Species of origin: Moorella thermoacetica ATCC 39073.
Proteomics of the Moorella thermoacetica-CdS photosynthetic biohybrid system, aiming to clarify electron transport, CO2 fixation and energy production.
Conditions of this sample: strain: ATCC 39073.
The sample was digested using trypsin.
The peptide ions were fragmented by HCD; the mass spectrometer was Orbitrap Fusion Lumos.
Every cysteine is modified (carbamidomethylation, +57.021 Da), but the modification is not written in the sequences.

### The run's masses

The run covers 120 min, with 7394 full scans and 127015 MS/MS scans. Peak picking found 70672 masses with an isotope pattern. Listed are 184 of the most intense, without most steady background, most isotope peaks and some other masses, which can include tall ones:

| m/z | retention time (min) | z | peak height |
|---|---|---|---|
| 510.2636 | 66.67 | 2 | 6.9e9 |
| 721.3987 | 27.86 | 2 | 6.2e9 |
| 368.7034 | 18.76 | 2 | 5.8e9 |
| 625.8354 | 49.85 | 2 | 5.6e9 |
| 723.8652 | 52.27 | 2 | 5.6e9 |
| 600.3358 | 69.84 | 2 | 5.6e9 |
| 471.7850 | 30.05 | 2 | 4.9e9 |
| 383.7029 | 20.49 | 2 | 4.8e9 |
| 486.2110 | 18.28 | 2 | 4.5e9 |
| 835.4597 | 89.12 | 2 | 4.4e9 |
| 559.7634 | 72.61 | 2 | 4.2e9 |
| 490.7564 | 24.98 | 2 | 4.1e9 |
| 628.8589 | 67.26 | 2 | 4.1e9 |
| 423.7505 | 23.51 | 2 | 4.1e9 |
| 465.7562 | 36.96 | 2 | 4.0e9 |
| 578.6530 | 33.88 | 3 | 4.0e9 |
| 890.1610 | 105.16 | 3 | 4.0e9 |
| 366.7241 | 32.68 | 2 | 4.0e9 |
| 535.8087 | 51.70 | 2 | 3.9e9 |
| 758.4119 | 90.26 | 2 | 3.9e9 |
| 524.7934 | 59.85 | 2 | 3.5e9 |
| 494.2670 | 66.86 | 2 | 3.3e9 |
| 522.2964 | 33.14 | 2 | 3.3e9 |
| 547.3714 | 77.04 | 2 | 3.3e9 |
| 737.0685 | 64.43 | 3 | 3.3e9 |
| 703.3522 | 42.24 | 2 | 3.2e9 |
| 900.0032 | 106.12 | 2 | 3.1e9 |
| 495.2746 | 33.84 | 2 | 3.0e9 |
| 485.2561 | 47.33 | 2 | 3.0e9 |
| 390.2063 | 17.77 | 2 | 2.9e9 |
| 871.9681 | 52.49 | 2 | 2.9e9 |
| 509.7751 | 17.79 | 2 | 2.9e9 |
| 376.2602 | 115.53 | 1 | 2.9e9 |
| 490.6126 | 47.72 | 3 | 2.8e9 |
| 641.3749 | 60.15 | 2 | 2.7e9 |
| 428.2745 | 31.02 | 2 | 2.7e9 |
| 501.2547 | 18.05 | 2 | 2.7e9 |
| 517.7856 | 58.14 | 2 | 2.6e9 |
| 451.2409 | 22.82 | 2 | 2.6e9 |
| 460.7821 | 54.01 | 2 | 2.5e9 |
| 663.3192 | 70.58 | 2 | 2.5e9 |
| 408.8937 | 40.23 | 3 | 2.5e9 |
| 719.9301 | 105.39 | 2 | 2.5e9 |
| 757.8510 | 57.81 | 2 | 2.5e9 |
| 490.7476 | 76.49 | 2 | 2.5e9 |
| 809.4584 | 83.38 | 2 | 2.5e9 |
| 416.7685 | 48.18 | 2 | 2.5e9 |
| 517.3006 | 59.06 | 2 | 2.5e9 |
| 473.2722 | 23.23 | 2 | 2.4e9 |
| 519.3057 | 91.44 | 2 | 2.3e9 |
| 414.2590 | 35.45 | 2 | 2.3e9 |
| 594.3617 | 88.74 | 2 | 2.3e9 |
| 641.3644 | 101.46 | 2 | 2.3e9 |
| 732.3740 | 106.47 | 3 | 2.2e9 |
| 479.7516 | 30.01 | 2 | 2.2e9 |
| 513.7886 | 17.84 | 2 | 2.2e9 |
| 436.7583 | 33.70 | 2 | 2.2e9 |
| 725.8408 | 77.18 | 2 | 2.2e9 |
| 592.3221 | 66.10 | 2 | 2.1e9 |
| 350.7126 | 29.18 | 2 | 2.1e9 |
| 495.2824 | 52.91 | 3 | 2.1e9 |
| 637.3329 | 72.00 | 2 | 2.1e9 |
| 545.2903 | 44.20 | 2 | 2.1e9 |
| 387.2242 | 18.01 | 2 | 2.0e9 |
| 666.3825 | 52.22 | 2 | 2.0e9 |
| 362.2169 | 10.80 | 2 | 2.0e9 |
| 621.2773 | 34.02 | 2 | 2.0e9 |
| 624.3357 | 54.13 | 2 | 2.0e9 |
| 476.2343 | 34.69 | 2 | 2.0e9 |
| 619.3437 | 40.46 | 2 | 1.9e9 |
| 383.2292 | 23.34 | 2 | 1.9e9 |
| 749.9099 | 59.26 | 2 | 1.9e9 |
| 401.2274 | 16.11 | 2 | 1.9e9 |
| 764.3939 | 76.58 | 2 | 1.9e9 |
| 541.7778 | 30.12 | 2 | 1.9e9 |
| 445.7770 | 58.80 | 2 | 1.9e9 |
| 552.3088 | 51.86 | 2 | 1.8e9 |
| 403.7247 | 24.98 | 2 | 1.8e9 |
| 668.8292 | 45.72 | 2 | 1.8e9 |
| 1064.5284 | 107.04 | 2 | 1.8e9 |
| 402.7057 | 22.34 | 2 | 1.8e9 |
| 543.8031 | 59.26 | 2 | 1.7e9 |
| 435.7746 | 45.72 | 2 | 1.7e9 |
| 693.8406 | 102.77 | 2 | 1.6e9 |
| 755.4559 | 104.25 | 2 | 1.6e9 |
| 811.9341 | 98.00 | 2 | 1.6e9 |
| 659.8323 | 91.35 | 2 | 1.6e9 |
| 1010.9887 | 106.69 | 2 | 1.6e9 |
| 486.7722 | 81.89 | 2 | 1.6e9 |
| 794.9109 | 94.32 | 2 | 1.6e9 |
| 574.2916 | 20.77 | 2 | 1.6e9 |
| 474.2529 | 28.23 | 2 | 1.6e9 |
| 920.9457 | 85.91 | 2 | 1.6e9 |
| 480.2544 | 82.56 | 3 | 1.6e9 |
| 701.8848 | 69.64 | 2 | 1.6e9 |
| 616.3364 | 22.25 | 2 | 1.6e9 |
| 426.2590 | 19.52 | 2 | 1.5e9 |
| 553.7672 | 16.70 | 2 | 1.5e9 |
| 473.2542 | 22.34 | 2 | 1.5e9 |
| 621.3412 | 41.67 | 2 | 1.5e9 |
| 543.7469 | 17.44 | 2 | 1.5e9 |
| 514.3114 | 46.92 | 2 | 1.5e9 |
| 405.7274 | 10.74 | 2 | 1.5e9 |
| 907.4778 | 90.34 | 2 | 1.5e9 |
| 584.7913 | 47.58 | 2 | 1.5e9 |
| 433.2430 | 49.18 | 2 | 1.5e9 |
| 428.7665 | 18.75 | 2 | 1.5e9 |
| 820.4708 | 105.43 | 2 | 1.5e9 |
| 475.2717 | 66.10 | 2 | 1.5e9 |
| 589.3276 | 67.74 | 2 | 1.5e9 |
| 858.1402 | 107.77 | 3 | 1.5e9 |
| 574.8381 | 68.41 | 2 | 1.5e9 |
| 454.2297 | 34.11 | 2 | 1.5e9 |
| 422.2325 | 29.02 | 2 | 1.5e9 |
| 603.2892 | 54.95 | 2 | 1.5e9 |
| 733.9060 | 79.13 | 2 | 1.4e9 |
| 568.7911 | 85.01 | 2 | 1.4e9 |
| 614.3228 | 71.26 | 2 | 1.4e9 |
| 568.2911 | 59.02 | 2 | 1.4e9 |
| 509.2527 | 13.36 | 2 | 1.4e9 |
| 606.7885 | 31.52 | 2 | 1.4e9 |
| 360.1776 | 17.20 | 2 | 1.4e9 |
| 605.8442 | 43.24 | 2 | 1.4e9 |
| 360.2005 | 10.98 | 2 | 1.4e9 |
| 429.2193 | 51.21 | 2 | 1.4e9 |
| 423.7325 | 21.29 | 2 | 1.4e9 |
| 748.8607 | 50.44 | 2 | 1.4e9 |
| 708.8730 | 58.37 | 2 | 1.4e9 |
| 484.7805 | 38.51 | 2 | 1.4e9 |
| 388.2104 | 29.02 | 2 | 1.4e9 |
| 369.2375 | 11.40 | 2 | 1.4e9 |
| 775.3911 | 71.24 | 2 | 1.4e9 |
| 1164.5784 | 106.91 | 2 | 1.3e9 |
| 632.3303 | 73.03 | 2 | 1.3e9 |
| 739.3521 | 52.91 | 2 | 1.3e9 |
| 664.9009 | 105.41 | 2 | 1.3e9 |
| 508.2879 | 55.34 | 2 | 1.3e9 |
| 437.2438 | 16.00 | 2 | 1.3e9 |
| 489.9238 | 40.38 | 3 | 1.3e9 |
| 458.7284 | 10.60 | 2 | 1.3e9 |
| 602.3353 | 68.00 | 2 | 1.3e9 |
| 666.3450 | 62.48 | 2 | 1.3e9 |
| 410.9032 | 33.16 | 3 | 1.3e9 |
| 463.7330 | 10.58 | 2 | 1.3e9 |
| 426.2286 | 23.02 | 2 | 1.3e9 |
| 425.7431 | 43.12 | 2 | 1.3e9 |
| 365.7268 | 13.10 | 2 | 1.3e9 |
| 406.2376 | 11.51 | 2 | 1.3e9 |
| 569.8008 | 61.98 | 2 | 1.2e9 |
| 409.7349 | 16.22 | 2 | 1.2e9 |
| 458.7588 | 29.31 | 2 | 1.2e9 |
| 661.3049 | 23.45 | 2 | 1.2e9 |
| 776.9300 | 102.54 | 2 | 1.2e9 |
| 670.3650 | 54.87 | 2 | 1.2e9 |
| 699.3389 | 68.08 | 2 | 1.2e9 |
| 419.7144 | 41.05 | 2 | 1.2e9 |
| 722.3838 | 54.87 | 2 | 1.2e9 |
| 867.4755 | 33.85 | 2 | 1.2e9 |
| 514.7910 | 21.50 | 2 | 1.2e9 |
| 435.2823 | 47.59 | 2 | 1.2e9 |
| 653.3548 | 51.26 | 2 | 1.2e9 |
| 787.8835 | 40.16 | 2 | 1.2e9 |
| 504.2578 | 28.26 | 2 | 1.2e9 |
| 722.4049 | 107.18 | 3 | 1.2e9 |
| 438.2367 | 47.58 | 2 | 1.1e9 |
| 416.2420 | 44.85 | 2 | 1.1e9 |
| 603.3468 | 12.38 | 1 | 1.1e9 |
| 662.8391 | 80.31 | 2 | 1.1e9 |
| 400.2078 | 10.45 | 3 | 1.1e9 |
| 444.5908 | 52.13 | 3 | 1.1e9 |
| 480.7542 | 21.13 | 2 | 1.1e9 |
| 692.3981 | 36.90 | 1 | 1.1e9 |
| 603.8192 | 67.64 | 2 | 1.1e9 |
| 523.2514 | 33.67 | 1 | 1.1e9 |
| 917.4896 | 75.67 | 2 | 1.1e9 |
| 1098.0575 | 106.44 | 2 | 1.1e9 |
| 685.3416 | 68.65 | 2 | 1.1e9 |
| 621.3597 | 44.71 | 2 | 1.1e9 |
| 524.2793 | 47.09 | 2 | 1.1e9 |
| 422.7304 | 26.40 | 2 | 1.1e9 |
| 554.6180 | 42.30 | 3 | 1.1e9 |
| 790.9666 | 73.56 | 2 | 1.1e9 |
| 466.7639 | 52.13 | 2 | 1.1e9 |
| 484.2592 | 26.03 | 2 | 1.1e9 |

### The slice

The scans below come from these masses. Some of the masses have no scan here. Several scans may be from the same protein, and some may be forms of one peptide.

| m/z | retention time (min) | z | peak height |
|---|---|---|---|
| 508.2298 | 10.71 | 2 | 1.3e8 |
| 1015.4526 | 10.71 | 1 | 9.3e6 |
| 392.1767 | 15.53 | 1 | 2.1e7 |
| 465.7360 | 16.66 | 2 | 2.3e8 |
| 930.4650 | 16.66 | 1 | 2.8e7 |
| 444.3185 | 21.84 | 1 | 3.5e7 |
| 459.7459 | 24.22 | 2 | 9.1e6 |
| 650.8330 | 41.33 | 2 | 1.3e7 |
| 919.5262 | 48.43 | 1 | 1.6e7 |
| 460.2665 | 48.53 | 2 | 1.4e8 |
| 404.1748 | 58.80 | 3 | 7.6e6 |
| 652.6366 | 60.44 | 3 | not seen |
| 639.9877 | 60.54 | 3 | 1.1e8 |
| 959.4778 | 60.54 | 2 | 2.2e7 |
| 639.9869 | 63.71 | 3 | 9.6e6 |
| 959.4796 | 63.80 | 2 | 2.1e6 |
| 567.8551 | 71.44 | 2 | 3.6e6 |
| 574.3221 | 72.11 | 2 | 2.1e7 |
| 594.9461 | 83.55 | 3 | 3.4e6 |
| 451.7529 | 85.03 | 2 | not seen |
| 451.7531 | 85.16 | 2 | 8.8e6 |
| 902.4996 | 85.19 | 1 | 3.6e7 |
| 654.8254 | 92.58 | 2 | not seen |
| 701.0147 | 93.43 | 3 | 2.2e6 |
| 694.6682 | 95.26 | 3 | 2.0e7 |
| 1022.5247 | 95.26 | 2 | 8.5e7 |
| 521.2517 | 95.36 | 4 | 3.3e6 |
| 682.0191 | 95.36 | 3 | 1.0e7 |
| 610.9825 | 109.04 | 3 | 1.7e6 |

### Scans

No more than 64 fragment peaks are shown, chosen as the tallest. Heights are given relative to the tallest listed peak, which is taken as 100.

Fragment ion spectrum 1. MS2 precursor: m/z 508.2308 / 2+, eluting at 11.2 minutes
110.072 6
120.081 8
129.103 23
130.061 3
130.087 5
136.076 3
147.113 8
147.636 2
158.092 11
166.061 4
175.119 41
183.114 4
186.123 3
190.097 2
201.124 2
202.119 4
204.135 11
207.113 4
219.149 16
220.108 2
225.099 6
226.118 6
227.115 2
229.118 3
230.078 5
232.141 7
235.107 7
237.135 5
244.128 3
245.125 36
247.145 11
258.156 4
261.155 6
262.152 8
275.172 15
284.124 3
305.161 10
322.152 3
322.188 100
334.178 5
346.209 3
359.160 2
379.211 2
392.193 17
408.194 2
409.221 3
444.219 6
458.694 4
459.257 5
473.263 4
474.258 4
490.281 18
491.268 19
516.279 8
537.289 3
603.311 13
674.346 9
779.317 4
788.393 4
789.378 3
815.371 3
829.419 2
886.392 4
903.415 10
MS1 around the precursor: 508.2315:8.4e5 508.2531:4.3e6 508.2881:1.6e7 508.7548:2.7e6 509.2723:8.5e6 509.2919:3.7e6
Interpreted peaks: 129.10 is y1-H2O; 275.17 is y3; 204.14 is y2; 147.11 is y1; 110.07 is H immonium; 130.09 is y1-NH3; 237.14 is b2; 458.69 is y8(2+); 186.12 is y2-H2O
Proposed sequence: VHMEEDAGK
Confidence in the match: 90%
Protein: Aspartyl/glutamyl-tRNA(Asn/Gln) amidotransferase subunit B (gatB, Q2RGY5)
Likely interfering peptide: LNNASGPTGGK (2+, m/z 508.26): 261.16 is y3; 459.26 is y5; 516.28 is y6; 603.31 is y7; 674.35 is y8; 788.39 is y9

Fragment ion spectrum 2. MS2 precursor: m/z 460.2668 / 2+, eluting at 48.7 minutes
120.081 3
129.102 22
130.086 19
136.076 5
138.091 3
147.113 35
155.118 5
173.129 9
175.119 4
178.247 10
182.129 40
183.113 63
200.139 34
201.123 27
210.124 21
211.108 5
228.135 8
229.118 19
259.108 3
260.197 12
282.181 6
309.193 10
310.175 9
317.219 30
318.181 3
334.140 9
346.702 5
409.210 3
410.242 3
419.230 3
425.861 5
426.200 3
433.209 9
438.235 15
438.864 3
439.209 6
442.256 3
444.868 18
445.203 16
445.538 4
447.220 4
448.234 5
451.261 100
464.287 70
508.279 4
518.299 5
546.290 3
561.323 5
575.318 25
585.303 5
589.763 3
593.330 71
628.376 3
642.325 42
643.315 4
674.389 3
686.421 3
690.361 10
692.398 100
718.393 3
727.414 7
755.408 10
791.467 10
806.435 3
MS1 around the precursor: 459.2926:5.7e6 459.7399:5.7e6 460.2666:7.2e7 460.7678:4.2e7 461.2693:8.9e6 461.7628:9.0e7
Interpreted peaks: 451.26 is parent-H2O(2+); 692.40 is y6; 593.33 is y5; 464.29 is y4; 642.33 is b6-H2O; 147.11 is y1; 200.14 is a2; 317.22 is y3; 201.12 is internal-VE-CO; 575.32 is y5-H2O; 129.10 is y1-H2O; 210.12 is b2-H2O; 229.12 is internal-VE; 130.09 is y1-NH3; 438.24 is b4-H2O; 260.20 is y2; 755.41 is b7-H2O; 791.47 is y7; 309.19 is b3-H2O; 310.18 is b3-NH3; 433.21 is internal-VEFG; 334.14 is internal-EFG; 228.14 is b2; 211.11 is b2-NH3; 585.30 is b5-H2O; 346.70 is y6(2+); 643.32 is b6-NH3; 120.08 is F immonium; 674.39 is y6-H2O; 318.18 is internal-FGL
Proposed sequence: QVVEFGLK
Confidence in the match: 99%
Protein: Aspartyl/glutamyl-tRNA(Asn/Gln) amidotransferase subunit B (gatB, Q2RGY5)

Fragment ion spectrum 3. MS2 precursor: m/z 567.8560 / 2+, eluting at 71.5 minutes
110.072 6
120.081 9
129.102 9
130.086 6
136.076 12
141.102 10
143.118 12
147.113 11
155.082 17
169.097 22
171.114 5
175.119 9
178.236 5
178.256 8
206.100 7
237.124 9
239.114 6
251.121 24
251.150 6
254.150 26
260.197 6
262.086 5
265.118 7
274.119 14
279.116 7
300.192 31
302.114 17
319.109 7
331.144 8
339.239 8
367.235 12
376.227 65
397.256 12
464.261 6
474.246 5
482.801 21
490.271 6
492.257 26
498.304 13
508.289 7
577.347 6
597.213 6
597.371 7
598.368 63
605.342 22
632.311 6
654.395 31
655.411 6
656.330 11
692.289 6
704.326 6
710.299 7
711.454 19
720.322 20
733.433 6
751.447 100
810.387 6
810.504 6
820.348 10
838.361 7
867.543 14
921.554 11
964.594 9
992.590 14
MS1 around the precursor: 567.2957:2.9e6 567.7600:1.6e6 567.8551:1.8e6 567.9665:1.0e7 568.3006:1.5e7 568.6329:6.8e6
Interpreted peaks: 598.37 is y5; 482.80 is y9(2+); 711.45 is y6; 867.54 is y8; 397.26 is y7-NH3(2+); 143.12 is a2; 964.59 is y9; 175.12 is y1; 171.11 is b2
Proposed sequence: GLPGVLPVINR
Confidence in the match: 99%
Protein: Aspartyl/glutamyl-tRNA(Asn/Gln) amidotransferase subunit B (gatB, Q2RGY5)

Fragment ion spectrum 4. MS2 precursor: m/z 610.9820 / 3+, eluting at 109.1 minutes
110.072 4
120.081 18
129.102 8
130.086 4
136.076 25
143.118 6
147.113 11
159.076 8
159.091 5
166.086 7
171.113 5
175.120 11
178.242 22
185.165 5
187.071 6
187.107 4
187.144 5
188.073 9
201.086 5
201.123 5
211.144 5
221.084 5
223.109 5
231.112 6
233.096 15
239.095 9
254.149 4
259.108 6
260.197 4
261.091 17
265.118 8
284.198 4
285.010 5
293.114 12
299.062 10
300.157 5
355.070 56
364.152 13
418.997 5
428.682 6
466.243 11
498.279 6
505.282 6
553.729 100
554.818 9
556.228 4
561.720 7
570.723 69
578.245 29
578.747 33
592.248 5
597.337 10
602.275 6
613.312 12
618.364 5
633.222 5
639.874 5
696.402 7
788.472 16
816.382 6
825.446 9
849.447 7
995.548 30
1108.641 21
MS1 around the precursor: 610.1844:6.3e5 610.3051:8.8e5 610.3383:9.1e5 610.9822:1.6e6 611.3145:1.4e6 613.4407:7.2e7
Interpreted peaks: 995.55 is y9; 136.08 is Y immonium; 1108.64 is y10; 261.09 is b2; 233.10 is a2; 364.15 is internal-YEA; 147.11 is y1; 597.34 is y5; 825.45 is y7; 554.82 is y10(2+); 129.10 is y1-H2O; 696.40 is y6; 498.28 is y9(2+); 639.87 is y12(2+); 300.16 is internal-EAV; 260.20 is y2; 110.07 is H immonium; 130.09 is y1-NH3; 284.20 is internal-AVI
Proposed sequence: MEYEAVIGLEVHAELK
Confidence in the match: 99%
Protein: Aspartyl/glutamyl-tRNA(Asn/Gln) amidotransferase subunit B (gatB, Q2RGY5)

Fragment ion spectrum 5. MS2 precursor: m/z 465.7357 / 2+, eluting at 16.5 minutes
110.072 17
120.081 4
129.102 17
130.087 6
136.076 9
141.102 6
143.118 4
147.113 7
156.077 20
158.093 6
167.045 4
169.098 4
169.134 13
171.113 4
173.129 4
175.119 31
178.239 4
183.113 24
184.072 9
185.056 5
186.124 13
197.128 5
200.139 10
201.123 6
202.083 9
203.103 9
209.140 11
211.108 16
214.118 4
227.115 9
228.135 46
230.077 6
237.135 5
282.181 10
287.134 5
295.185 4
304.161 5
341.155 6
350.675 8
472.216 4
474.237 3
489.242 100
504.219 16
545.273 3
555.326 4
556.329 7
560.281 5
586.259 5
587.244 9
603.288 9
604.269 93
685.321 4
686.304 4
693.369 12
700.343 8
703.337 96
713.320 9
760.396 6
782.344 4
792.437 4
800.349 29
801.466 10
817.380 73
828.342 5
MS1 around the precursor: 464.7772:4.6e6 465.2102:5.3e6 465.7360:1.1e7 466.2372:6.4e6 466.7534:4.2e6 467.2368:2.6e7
Interpreted peaks: 489.24 is y4; 703.34 is y6; 604.27 is y5; 817.38 is y7; 228.14 is b2; 175.12 is y1; 800.35 is y7-NH3; 211.11 is b2-NH3; 186.12 is internal-NV-CO; 200.14 is a2; 587.24 is y5-NH3; 158.09 is y1-NH3; 586.26 is y5-H2O; 304.16 is y2; 287.13 is y2-NH3; 686.30 is y6-NH3; 214.12 is internal-NV; 472.22 is y4-NH3; 685.32 is y6-H2O
Proposed sequence: INVDGQER
Confidence in the match: 99%
Protein: Aspartyl/glutamyl-tRNA(Asn/Gln) amidotransferase subunit B (gatB, Q2RGY5)

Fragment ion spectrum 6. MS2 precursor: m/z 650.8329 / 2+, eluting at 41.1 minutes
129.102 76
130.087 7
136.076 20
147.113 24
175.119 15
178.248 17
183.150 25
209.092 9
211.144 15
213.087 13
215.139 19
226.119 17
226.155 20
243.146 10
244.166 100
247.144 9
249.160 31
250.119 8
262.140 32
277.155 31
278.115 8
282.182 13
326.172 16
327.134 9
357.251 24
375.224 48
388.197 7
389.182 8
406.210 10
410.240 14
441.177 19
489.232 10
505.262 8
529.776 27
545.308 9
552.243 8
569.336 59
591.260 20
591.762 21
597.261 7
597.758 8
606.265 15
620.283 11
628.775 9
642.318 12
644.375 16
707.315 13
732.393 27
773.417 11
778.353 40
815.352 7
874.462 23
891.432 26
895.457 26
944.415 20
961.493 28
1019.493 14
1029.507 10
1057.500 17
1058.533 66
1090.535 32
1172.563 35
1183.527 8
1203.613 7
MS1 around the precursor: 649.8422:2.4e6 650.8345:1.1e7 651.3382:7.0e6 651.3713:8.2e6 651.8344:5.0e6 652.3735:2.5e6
Interpreted peaks: 244.17 is y2; 129.10 is y1-H2O; 569.34 is y5; 1172.56 is y9; 732.39 is y6; 895.46 is y7; 357.25 is y3; 147.11 is y1; 944.42 is b7; 136.08 is Y immonium; 226.16 is y2-H2O; 441.18 is internal-NYY; 1057.50 is b8; 226.12 is b2-NH3; 326.17 is internal-PDL; 642.32 is parent-NH3(2+); 406.21 is b3; 1029.51 is a8; 489.23 is internal-YPDL; 243.15 is b2; 552.24 is b4-NH3; 389.18 is b3-NH3; 130.09 is y1-NH3; 388.20 is b3-H2O
Proposed sequence: KNYYYPDLPK
Confidence in the match: 99%
Protein: Aspartyl/glutamyl-tRNA(Asn/Gln) amidotransferase subunit B (gatB, Q2RGY5)

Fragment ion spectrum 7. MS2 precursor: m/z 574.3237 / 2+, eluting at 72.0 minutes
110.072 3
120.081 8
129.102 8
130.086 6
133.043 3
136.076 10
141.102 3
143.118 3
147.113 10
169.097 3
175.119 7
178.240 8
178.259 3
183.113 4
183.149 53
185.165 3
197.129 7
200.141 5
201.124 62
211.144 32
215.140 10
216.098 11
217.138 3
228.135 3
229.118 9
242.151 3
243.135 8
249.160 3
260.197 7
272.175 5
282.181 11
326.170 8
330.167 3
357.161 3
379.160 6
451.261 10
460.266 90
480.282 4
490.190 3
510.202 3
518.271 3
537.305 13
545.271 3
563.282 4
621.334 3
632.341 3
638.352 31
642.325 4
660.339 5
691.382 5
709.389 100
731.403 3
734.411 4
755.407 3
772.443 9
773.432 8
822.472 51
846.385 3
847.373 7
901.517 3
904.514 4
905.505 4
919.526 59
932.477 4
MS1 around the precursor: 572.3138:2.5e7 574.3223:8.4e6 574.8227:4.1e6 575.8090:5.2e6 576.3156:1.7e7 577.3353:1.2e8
Interpreted peaks: 709.39 is y7; 460.27 is y9(2+); 201.12 is a2; 919.53 is y9; 183.15 is internal-LP-CO; 822.47 is y8; 211.14 is internal-LP; 638.35 is y6; 537.31 is y5; 282.18 is internal-PLA; 216.10 is internal-TGG; 147.11 is y1; 136.08 is Y immonium; 451.26 is y9-H2O(2+); 229.12 is b2; 129.10 is y1-H2O; 326.17 is b3; 260.20 is y2; 379.16 is internal-TGGY; 130.09 is y1-NH3; 691.38 is y7-H2O; 480.28 is y4; 901.52 is y9-H2O
Proposed sequence: DLPLATGGYLK
Confidence in the match: 99%
Protein: Aspartyl/glutamyl-tRNA(Asn/Gln) amidotransferase subunit B (gatB, Q2RGY5)

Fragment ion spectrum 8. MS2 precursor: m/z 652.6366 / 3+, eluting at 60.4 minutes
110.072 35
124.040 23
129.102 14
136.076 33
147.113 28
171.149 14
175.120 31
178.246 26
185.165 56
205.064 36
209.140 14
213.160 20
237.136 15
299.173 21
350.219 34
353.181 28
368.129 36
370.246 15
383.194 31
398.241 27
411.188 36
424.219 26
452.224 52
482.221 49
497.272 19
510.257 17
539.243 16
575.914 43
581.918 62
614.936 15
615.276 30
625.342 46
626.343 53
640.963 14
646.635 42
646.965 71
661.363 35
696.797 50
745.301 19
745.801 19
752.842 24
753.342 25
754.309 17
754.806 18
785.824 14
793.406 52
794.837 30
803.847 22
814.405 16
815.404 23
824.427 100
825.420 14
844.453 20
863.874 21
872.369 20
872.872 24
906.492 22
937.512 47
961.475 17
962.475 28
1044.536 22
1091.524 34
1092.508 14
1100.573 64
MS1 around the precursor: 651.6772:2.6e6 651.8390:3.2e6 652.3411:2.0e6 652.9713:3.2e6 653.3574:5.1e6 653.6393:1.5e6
Interpreted peaks: nothing assigned
Proposed sequence: unassigned

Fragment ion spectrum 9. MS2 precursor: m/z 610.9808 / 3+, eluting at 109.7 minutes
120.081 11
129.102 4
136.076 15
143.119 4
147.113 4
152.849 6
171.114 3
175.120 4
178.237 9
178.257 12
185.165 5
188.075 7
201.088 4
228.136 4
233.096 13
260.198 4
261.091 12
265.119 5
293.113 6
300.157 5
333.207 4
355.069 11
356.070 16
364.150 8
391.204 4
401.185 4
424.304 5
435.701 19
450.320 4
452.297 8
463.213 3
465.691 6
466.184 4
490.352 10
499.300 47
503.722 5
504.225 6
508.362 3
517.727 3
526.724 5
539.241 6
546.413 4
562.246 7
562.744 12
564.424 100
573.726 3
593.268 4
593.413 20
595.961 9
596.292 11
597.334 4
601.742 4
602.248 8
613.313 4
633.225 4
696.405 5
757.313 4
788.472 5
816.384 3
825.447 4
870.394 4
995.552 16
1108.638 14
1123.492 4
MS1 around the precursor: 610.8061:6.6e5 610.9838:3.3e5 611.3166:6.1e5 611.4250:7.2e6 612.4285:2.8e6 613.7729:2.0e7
Same precursor as scan 4. Shared peaks include scan 4's b2, y1, y2, y5, y6, y7, y9 and y10.
Interpreted peaks: 995.55 is y9; 136.08 is Y immonium; 1108.64 is y10; 233.10 is a2; 261.09 is b2; 696.41 is y6; 147.11 is y1; 825.45 is y7; 597.33 is y5; 129.10 is y1-H2O; 260.20 is y2
Proposed sequence: MEYEAVIGLEVHAELK
Confidence in the match: 99%
Protein: Aspartyl/glutamyl-tRNA(Asn/Gln) amidotransferase subunit B (gatB, Q2RGY5)

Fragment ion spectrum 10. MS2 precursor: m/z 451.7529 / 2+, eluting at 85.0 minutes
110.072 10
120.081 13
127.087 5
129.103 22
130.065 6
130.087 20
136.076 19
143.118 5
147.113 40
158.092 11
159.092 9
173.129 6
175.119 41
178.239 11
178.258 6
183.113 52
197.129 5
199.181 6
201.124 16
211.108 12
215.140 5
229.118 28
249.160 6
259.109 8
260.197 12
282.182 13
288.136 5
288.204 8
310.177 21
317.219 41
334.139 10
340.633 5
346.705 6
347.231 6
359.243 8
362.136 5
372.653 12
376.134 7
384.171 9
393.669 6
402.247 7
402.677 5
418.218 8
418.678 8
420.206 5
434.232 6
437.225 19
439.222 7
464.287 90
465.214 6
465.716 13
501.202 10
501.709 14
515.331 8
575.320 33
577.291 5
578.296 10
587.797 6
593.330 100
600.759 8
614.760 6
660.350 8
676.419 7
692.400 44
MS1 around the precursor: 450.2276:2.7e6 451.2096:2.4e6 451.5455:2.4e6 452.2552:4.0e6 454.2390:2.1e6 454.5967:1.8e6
Relative to scan 2, this peptide measures about 17.03 Da lighter. Shared peaks include scan 2's y1, y2, y3, y4, y5, y6 and y6(2+). Moved by the same mass: scan 2's b2 to 211.11.
Interpreted peaks: 593.33 is y5; 464.29 is y4; 183.11 is a2; 692.40 is y6; 317.22 is y3; 147.11 is y1; 575.32 is y5-H2O; 229.12 is internal-VE; 129.10 is y1-H2O; 310.18 is b3; 130.09 is y1-NH3; 201.12 is internal-VE-CO; 282.18 is a3; 120.08 is F immonium; 260.20 is y2; 211.11 is b2; 334.14 is internal-EFG; 439.22 is b4; 346.71 is y6(2+)
Proposed sequence: (pyro)-QVVEFGLK
Confidence in the match: 99%
Protein: Aspartyl/glutamyl-tRNA(Asn/Gln) amidotransferase subunit B (gatB, Q2RGY5)

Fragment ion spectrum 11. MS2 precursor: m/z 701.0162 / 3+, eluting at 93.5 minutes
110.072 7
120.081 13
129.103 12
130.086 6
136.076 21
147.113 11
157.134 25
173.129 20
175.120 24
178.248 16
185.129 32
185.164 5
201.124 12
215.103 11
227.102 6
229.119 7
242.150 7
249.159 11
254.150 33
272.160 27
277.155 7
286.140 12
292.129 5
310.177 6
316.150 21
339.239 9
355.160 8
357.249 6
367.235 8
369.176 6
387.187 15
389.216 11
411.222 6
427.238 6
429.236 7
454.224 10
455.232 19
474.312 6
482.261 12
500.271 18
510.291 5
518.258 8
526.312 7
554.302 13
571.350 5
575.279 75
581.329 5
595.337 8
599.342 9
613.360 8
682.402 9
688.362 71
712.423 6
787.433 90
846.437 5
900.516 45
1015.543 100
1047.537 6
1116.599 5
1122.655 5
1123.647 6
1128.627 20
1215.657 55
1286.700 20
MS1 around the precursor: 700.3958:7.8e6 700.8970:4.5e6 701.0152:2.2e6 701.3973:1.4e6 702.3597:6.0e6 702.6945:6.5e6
Interpreted peaks: nothing assigned
Proposed sequence: not identified

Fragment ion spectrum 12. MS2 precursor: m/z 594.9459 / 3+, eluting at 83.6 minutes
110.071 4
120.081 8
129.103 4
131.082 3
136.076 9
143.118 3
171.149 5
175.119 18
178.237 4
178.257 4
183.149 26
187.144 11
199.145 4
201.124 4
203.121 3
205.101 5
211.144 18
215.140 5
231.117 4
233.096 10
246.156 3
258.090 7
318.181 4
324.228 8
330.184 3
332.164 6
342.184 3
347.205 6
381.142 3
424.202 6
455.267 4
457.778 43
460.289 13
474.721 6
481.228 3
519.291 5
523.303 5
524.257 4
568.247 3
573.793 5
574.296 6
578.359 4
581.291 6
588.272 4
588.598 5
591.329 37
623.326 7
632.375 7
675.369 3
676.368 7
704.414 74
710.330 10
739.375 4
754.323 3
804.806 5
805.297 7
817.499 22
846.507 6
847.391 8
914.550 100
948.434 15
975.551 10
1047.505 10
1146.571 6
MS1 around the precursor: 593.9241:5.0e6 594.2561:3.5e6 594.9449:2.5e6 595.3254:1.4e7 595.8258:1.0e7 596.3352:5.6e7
Interpreted peaks: nothing assigned
Proposed sequence: unknown
Part of the spectrum fits: GSMPILMLTAR (2+, m/z 595.32): 175.12 is y1; 246.16 is y2; 347.21 is y3; 460.29 is y4; 591.33 is y5; 704.41 is y6; 817.50 is y7; 914.55 is y8

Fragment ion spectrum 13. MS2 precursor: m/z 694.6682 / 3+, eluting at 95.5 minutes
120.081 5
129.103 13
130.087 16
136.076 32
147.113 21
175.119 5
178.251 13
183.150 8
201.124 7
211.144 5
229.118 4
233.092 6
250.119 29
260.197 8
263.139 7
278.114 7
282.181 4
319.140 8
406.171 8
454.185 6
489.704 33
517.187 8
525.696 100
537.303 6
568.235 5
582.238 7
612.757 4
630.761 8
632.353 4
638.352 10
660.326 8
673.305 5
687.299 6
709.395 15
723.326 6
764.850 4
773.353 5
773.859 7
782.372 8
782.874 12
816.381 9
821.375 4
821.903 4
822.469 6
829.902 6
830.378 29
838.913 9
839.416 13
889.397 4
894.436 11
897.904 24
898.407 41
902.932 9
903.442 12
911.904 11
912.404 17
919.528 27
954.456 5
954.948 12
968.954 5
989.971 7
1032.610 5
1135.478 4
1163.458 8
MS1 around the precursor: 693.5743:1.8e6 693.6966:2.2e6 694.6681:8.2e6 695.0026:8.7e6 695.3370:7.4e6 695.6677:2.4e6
Relative to scan 7, the neutral mass is about 934.35 Da heavier. Shared peaks include scan 7's y1, y2, y5, y6, y7, y8 and y9. Shifted by that mass: that scan's b2 to 1163.46 (b9 here).
Interpreted peaks: 136.08 is Y immonium; 250.12 is a2; 919.53 is y9; 147.11 is y1; 130.09 is y1-NH3; 709.40 is y7; 839.42 is y15(2+) iso1; 129.10 is y1-H2O; 782.87 is y14(2+) iso1; 894.44 is y16-NH3(2+); 638.35 is y6; 902.93 is y16(2+); 838.91 is y15(2+); 406.17 is b3; 782.37 is y14(2+); 1163.46 is b9; 260.20 is y2; 773.86 is y14-NH3(2+); 278.11 is b2; 829.90 is y15-H2O(2+); 822.47 is y8; 537.30 is y5; 773.35 is y14-H2O(2+); 1032.61 is y10; 1135.48 is a9; 282.18 is internal-PLA
Proposed sequence: NYQISQYDLPLATGGYLK with a calcium ion in place of two protons (+37.947 Da) (unlocalised)
Confidence in the match: 90%
Protein: Aspartyl/glutamyl-tRNA(Asn/Gln) amidotransferase subunit B (gatB, Q2RGY5)

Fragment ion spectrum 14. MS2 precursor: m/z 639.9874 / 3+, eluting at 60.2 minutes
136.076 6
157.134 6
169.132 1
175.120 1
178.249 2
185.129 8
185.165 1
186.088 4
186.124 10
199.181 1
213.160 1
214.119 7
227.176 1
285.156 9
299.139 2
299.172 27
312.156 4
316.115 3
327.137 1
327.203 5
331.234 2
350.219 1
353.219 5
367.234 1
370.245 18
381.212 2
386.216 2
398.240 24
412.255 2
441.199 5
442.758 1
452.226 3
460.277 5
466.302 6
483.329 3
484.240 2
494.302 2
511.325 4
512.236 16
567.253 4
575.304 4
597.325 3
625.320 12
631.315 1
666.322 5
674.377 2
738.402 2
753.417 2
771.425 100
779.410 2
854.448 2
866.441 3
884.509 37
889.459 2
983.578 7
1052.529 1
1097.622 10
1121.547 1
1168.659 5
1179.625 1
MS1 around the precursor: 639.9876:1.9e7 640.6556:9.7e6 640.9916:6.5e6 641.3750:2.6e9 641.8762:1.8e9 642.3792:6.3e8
Interpreted peaks: 136.08 is Y immonium; 666.32 is y5; 567.25 is y4; 866.44 is y7; 452.23 is y3; 889.46 is b10; 779.41 is y6; 185.17 is a2; 175.12 is y1; 350.22 is b3; 1121.55 is b12-H2O; 213.16 is b2; 1052.53 is b11
Proposed sequence: LVHVDGPGGGYSLVDYNR
Confidence in the match: 90%
Protein: Aspartyl/glutamyl-tRNA(Asn/Gln) amidotransferase subunit B (gatB, Q2RGY5)

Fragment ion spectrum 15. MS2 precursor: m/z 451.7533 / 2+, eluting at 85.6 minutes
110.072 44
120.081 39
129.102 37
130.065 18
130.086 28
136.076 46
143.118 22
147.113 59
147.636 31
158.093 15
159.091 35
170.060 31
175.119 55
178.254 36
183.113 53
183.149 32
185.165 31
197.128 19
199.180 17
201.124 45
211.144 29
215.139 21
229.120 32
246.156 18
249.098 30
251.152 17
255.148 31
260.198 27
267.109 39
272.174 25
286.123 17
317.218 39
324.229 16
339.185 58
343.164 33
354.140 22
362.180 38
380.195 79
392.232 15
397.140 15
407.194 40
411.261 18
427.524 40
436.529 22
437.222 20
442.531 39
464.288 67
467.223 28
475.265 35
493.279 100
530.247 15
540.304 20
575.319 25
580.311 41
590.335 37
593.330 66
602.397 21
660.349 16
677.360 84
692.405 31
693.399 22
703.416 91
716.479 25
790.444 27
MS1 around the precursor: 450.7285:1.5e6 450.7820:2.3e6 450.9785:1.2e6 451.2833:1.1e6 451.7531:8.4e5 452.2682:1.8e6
The same precursor as scan 10. Shared peaks include that scan's y1, y2, y3, y4, y5 and y6.
Interpreted peaks: 464.29 is y4; 593.33 is y5; 147.11 is y1; 183.11 is a2; 317.22 is y3; 120.08 is F immonium; 129.10 is y1-H2O; 692.41 is y6; 130.09 is y1-NH3; 260.20 is y2; 575.32 is y5-H2O
Proposed sequence: (pyro)-QVVEFGLK
Confidence in the match: 99%
Protein: Aspartyl/glutamyl-tRNA(Asn/Gln) amidotransferase subunit B (gatB, Q2RGY5)

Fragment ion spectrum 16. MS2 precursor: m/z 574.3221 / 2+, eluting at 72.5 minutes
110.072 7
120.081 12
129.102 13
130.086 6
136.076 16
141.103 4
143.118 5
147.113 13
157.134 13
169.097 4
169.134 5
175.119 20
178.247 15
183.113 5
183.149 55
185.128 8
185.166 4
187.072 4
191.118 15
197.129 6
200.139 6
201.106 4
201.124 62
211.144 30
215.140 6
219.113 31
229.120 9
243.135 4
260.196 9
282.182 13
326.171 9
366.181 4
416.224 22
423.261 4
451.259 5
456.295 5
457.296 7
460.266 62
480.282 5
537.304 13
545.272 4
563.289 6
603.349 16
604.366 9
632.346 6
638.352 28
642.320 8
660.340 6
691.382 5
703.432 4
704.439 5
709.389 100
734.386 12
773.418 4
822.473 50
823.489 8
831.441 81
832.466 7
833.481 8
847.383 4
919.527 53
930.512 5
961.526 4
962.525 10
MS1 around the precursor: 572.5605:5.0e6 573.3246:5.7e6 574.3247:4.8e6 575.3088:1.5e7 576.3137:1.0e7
The same precursor as scan 7 and at about the same time. Recurring here: scan 7's y2, y4, y5, y6, y7, y8, y9 and y9(2+).
Interpreted peaks: 709.39 is y7; 460.27 is y9(2+); 201.12 is a2; 183.15 is internal-LP-CO; 919.53 is y9; 822.47 is y8; 211.14 is internal-LP; 638.35 is y6; 136.08 is Y immonium; 537.30 is y5; 282.18 is internal-PLA; 147.11 is y1; 157.13 is internal-LA-CO; 129.10 is y1-H2O; 229.12 is b2; 326.17 is b3; 260.20 is y2; 185.13 is internal-LA; 130.09 is y1-NH3; 451.26 is y9-H2O(2+); 480.28 is y4; 691.38 is y7-H2O; 423.26 is y3
Proposed sequence: DLPLATGGYLK
Confidence in the match: 99%
Protein: Aspartyl/glutamyl-tRNA(Asn/Gln) amidotransferase subunit B (gatB, Q2RGY5)

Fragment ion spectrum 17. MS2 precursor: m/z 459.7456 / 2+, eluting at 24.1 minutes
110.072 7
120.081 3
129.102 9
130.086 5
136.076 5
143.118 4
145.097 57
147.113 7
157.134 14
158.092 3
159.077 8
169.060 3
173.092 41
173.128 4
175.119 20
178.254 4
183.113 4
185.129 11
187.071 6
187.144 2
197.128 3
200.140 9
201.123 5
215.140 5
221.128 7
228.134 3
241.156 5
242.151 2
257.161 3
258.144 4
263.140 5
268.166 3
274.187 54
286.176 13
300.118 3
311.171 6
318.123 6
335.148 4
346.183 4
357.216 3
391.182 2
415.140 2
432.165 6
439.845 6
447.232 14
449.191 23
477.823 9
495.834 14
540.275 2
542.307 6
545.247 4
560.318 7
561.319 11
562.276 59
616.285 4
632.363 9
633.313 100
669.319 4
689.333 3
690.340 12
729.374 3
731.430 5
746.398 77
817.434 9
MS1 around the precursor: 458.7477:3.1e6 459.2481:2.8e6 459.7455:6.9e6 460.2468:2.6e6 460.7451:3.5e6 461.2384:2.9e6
Interpreted peaks: 633.31 is y5; 746.40 is y6; 562.28 is y4; 145.10 is a2; 173.09 is b2; 449.19 is y3; 175.12 is y1; 157.13 is internal-AL-CO; 286.18 is b3; 185.13 is internal-AL; 817.43 is y7; 200.14 is internal-LN-CO; 432.17 is y3-NH3; 318.12 is y2-NH3; 335.15 is y2; 616.29 is y5-NH3; 545.25 is y4-NH3; 268.17 is b3-H2O; 158.09 is y1-NH3; 357.22 is b4; 228.13 is internal-LN; 729.37 is y6-NH3
Proposed sequence: TALALNCR
Confidence in the match: 99%
Protein: Aspartyl/glutamyl-tRNA(Asn/Gln) amidotransferase subunit B (gatB, Q2RGY5)

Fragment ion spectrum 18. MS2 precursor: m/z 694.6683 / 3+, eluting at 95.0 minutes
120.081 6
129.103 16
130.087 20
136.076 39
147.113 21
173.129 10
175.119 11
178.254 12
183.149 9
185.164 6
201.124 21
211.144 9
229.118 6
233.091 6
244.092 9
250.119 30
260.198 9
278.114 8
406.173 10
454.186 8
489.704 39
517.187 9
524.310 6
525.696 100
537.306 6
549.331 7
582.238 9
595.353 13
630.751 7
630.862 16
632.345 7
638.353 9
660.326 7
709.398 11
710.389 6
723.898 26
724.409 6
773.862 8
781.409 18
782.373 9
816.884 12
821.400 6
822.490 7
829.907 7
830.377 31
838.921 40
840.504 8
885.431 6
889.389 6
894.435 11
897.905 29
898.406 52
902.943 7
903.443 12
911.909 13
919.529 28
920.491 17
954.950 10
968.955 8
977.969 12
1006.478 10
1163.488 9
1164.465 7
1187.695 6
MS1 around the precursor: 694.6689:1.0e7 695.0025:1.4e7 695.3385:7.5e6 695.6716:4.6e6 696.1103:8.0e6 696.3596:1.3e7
The same precursor as scan 13. Recurring here: that scan's y2, y5, y6, y7, y9, y14(2+), y15(2+) and y16(2+).
Interpreted peaks: 838.92 is y15(2+); 136.08 is Y immonium; 250.12 is a2; 919.53 is y9; 147.11 is y1; 130.09 is y1-NH3; 129.10 is y1-H2O; 903.44 is y16(2+) iso1; 709.40 is y7; 894.44 is y16-NH3(2+); 406.17 is b3; 782.37 is y14(2+); 1163.49 is b9; 260.20 is y2; 638.35 is y6; 773.86 is y14-NH3(2+); 278.11 is b2; 902.94 is y16(2+); 829.91 is y15-H2O(2+); 537.31 is y5
Proposed sequence: NYQISQYDLPLATGGYLK plus a calcium ion in place of two protons (+37.947 Da), site not determined
Confidence in the match: 90%
Protein: Aspartyl/glutamyl-tRNA(Asn/Gln) amidotransferase subunit B (gatB, Q2RGY5)

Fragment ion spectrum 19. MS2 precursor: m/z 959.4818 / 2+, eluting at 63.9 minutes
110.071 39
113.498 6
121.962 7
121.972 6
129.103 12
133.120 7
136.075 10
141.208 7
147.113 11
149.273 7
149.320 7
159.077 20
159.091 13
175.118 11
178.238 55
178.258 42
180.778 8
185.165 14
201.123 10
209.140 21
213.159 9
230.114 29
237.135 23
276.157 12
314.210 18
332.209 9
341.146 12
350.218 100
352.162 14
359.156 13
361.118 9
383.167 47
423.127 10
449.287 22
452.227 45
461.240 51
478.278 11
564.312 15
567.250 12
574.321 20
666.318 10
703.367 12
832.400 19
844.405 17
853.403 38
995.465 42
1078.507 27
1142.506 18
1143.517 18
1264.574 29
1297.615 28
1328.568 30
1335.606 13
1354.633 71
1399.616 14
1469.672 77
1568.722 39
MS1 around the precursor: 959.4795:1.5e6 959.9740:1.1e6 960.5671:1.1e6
The same neutral mass as scan 14, in a different charge state, but 4 min later. The peaks in common include scan 14's b2, b3, y1, y3, y4 and y5.
Interpreted peaks: 350.22 is b3; 1469.67 is y14; 1354.63 is y13; 452.23 is y3; 1568.72 is y15; 110.07 is H immonium; 853.40 is y16(2+); 1297.62 is y12; 237.14 is internal-VH; 449.29 is b4; 209.14 is internal-VH-CO; 564.31 is b5; 352.16 is internal-HVD; 185.17 is a2; 567.25 is y4; 175.12 is y1; 201.12 is internal-SL; 136.08 is Y immonium; 666.32 is y5; 332.21 is b3-H2O; 213.16 is b2
Proposed sequence: LVHVDGPGGGYSLVDYNR
Confidence in the match: 99%
Protein: Aspartyl/glutamyl-tRNA(Asn/Gln) amidotransferase subunit B (gatB, Q2RGY5)

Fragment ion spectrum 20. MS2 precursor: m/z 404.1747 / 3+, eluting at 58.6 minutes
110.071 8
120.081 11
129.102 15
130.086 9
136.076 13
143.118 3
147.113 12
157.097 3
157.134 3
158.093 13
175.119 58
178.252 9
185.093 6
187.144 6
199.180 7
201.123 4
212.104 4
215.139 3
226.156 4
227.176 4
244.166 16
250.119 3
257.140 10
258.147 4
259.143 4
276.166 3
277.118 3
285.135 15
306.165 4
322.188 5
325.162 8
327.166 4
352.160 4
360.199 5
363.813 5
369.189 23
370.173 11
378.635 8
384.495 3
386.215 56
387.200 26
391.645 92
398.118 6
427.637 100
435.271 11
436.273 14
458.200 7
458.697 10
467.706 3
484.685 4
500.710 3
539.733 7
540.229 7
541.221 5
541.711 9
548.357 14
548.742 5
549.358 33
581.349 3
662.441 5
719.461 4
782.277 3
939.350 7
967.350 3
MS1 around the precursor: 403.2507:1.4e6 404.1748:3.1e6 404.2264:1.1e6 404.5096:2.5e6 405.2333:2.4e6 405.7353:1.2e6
Interpreted peaks: nothing assigned
Proposed sequence: not identified

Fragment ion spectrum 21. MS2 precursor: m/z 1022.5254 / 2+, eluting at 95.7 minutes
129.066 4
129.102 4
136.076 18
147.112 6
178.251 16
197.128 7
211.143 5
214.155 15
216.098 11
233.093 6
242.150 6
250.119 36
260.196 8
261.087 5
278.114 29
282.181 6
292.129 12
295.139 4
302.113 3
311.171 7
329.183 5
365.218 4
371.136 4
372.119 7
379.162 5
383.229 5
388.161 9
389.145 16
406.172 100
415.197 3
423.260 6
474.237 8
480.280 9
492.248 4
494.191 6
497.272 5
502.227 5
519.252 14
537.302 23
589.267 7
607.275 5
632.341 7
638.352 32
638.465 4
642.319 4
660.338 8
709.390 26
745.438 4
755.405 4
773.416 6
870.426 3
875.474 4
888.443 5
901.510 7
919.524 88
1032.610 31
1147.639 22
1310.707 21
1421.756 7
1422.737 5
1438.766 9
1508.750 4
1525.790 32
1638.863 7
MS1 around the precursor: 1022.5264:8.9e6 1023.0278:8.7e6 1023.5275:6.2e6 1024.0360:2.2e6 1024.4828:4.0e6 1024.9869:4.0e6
Compared with scan 13, this peptide measures about 37.95 Da lighter. Recurring here: that scan's b3, y1, y2, y5, y6, y7, y9 and y10.
Interpreted peaks: 406.17 is b3; 919.52 is y9; 250.12 is a2; 638.35 is y6; 1525.79 is y14; 1032.61 is y10; 278.11 is b2; 709.39 is y7; 537.30 is y5; 1147.64 is y11; 1310.71 is y12; 136.08 is Y immonium; 389.15 is b3-NH3; 214.16 is internal-QI-CO; 519.25 is b4; 292.13 is internal-YQ; 216.10 is internal-SQ; 388.16 is b3-H2O; 480.28 is y4; 1438.77 is y13; 260.20 is y2; 1638.86 is y15; 589.27 is b5-NH3; 311.17 is internal-QIS-H2O; 901.51 is y9-H2O; 494.19 is internal-SQYD; 242.15 is internal-QI; 147.11 is y1; 282.18 is internal-PLA; 423.26 is y3; 502.23 is b4-NH3; 211.14 is internal-LP; 379.16 is internal-SQY; 383.23 is internal-PLAT; 497.27 is internal-PLATGG; 329.18 is internal-QIS; 261.09 is b2-NH3; 492.25 is internal-YQIS; 1508.75 is y14-NH3; 129.10 is y1-H2O
Proposed sequence: NYQISQYDLPLATGGYLK
Confidence in the match: 99%
Protein: Aspartyl/glutamyl-tRNA(Asn/Gln) amidotransferase subunit B (gatB, Q2RGY5)

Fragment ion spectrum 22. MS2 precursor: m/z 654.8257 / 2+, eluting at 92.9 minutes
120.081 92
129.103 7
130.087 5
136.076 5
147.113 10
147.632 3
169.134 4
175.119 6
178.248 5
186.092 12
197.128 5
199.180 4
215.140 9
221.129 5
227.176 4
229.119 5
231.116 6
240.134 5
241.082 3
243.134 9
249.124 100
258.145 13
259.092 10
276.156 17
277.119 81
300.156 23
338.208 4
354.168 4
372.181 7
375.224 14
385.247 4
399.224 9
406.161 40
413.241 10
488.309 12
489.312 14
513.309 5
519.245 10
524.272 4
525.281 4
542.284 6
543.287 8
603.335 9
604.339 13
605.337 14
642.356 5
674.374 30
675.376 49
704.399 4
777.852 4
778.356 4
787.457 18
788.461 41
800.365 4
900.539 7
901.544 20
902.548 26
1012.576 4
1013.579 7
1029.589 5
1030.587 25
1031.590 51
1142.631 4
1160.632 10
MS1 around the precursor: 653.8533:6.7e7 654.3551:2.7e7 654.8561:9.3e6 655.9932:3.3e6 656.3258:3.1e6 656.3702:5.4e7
Interpreted peaks: nothing assigned
Proposed sequence: not identified
Part of the spectrum fits: FEELIADLVEK (2+, m/z 653.35): 147.11 is y1; 276.16 is y2; 277.12 is b2; 375.22 is y3; 406.16 is b3; 488.31 is y4; 519.25 is b4; 603.34 is y5; 674.37 is y6; 787.46 is y7; 900.54 is y8; 1029.59 is y9

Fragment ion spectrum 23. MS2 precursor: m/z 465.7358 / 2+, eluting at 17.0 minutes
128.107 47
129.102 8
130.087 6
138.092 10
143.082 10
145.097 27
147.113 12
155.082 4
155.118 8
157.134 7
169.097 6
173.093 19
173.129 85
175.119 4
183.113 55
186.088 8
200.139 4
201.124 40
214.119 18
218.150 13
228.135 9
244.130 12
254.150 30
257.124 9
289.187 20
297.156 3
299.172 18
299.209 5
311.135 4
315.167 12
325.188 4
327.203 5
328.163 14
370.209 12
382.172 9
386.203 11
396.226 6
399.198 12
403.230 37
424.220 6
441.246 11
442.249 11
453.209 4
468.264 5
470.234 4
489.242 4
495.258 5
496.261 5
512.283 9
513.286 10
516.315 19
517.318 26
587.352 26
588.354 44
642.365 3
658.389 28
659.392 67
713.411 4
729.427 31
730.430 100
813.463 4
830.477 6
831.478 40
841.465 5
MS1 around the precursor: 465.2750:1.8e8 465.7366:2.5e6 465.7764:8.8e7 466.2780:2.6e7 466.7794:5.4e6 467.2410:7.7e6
Same precursor as scan 5. The peaks in common include that scan's b2, y1 and y4.
Interpreted peaks: 228.14 is b2; 424.22 is b4-H2O; 299.21 is a3; 327.20 is b3; 489.24 is y4; 175.12 is y1; 200.14 is a2
Proposed sequence: INVDGQER
Confidence in the match: 90%
Protein: Aspartyl/glutamyl-tRNA(Asn/Gln) amidotransferase subunit B (gatB, Q2RGY5)
Likely interfering peptide: VTAAAINAAK (2+, m/z 465.28): 147.11 is y1; 201.12 is b2; 218.15 is y2; 289.19 is y3; 403.23 is y4; 516.32 is y5; 587.35 is y6; 658.39 is y7; 729.43 is y8; 830.48 is y9

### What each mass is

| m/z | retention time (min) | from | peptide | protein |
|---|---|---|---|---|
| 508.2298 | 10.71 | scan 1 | VHMEEDAGK | gatB |
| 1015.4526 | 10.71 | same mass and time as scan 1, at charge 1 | VHMEEDAGK | gatB |
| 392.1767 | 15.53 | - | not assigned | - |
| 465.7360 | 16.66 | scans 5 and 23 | INVDGQER | gatB |
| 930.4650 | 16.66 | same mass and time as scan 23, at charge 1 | INVDGQER | gatB |
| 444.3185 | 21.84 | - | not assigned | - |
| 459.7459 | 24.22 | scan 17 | TALALNCR | gatB |
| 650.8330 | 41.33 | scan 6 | KNYYYPDLPK | gatB |
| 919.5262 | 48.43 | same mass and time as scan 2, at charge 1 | QVVEFGLK | gatB |
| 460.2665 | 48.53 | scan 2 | QVVEFGLK | gatB |
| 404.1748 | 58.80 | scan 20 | not assigned | - |
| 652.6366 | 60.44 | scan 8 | not assigned | - |
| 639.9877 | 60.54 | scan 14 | LVHVDGPGGGYSLVDYNR | gatB |
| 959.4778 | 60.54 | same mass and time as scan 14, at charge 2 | LVHVDGPGGGYSLVDYNR | gatB |
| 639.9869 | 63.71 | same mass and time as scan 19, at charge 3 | LVHVDGPGGGYSLVDYNR | gatB |
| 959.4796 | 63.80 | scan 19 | LVHVDGPGGGYSLVDYNR | gatB |
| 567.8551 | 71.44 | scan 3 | GLPGVLPVINR | gatB |
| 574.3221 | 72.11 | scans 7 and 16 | DLPLATGGYLK | gatB |
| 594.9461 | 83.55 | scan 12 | not assigned | - |
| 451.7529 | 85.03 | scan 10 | (pyro)-QVVEFGLK | gatB |
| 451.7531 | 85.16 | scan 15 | (pyro)-QVVEFGLK | gatB |
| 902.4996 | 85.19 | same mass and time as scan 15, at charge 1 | (pyro)-QVVEFGLK | gatB |
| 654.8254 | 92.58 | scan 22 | not assigned | - |
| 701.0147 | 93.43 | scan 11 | not assigned | - |
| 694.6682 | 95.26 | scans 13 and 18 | NYQISQYDLPLATGGYLK + a calcium ion in place of two protons (+37.947 Da) (site open) | gatB |
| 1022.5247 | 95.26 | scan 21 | NYQISQYDLPLATGGYLK | gatB |
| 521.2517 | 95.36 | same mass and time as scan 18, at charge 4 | NYQISQYDLPLATGGYLK + a calcium ion in place of two protons (+37.947 Da) (site open) | gatB |
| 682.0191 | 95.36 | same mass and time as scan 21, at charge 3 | NYQISQYDLPLATGGYLK | gatB |
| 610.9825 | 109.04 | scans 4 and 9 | MEYEAVIGLEVHAELK | gatB |

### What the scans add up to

- Scans 1, 2, 3, 4, 5, 6, 7, 9, 10, 13, 14, 15, 16, 17, 18, 19, 21 and 23: 10 peptides of Aspartyl/glutamyl-tRNA(Asn/Gln) amidotransferase subunit B (gatB, Q2RGY5). These scans cover residues 1-16, 43-69, 79-114 and 121-147 of its 476 residues.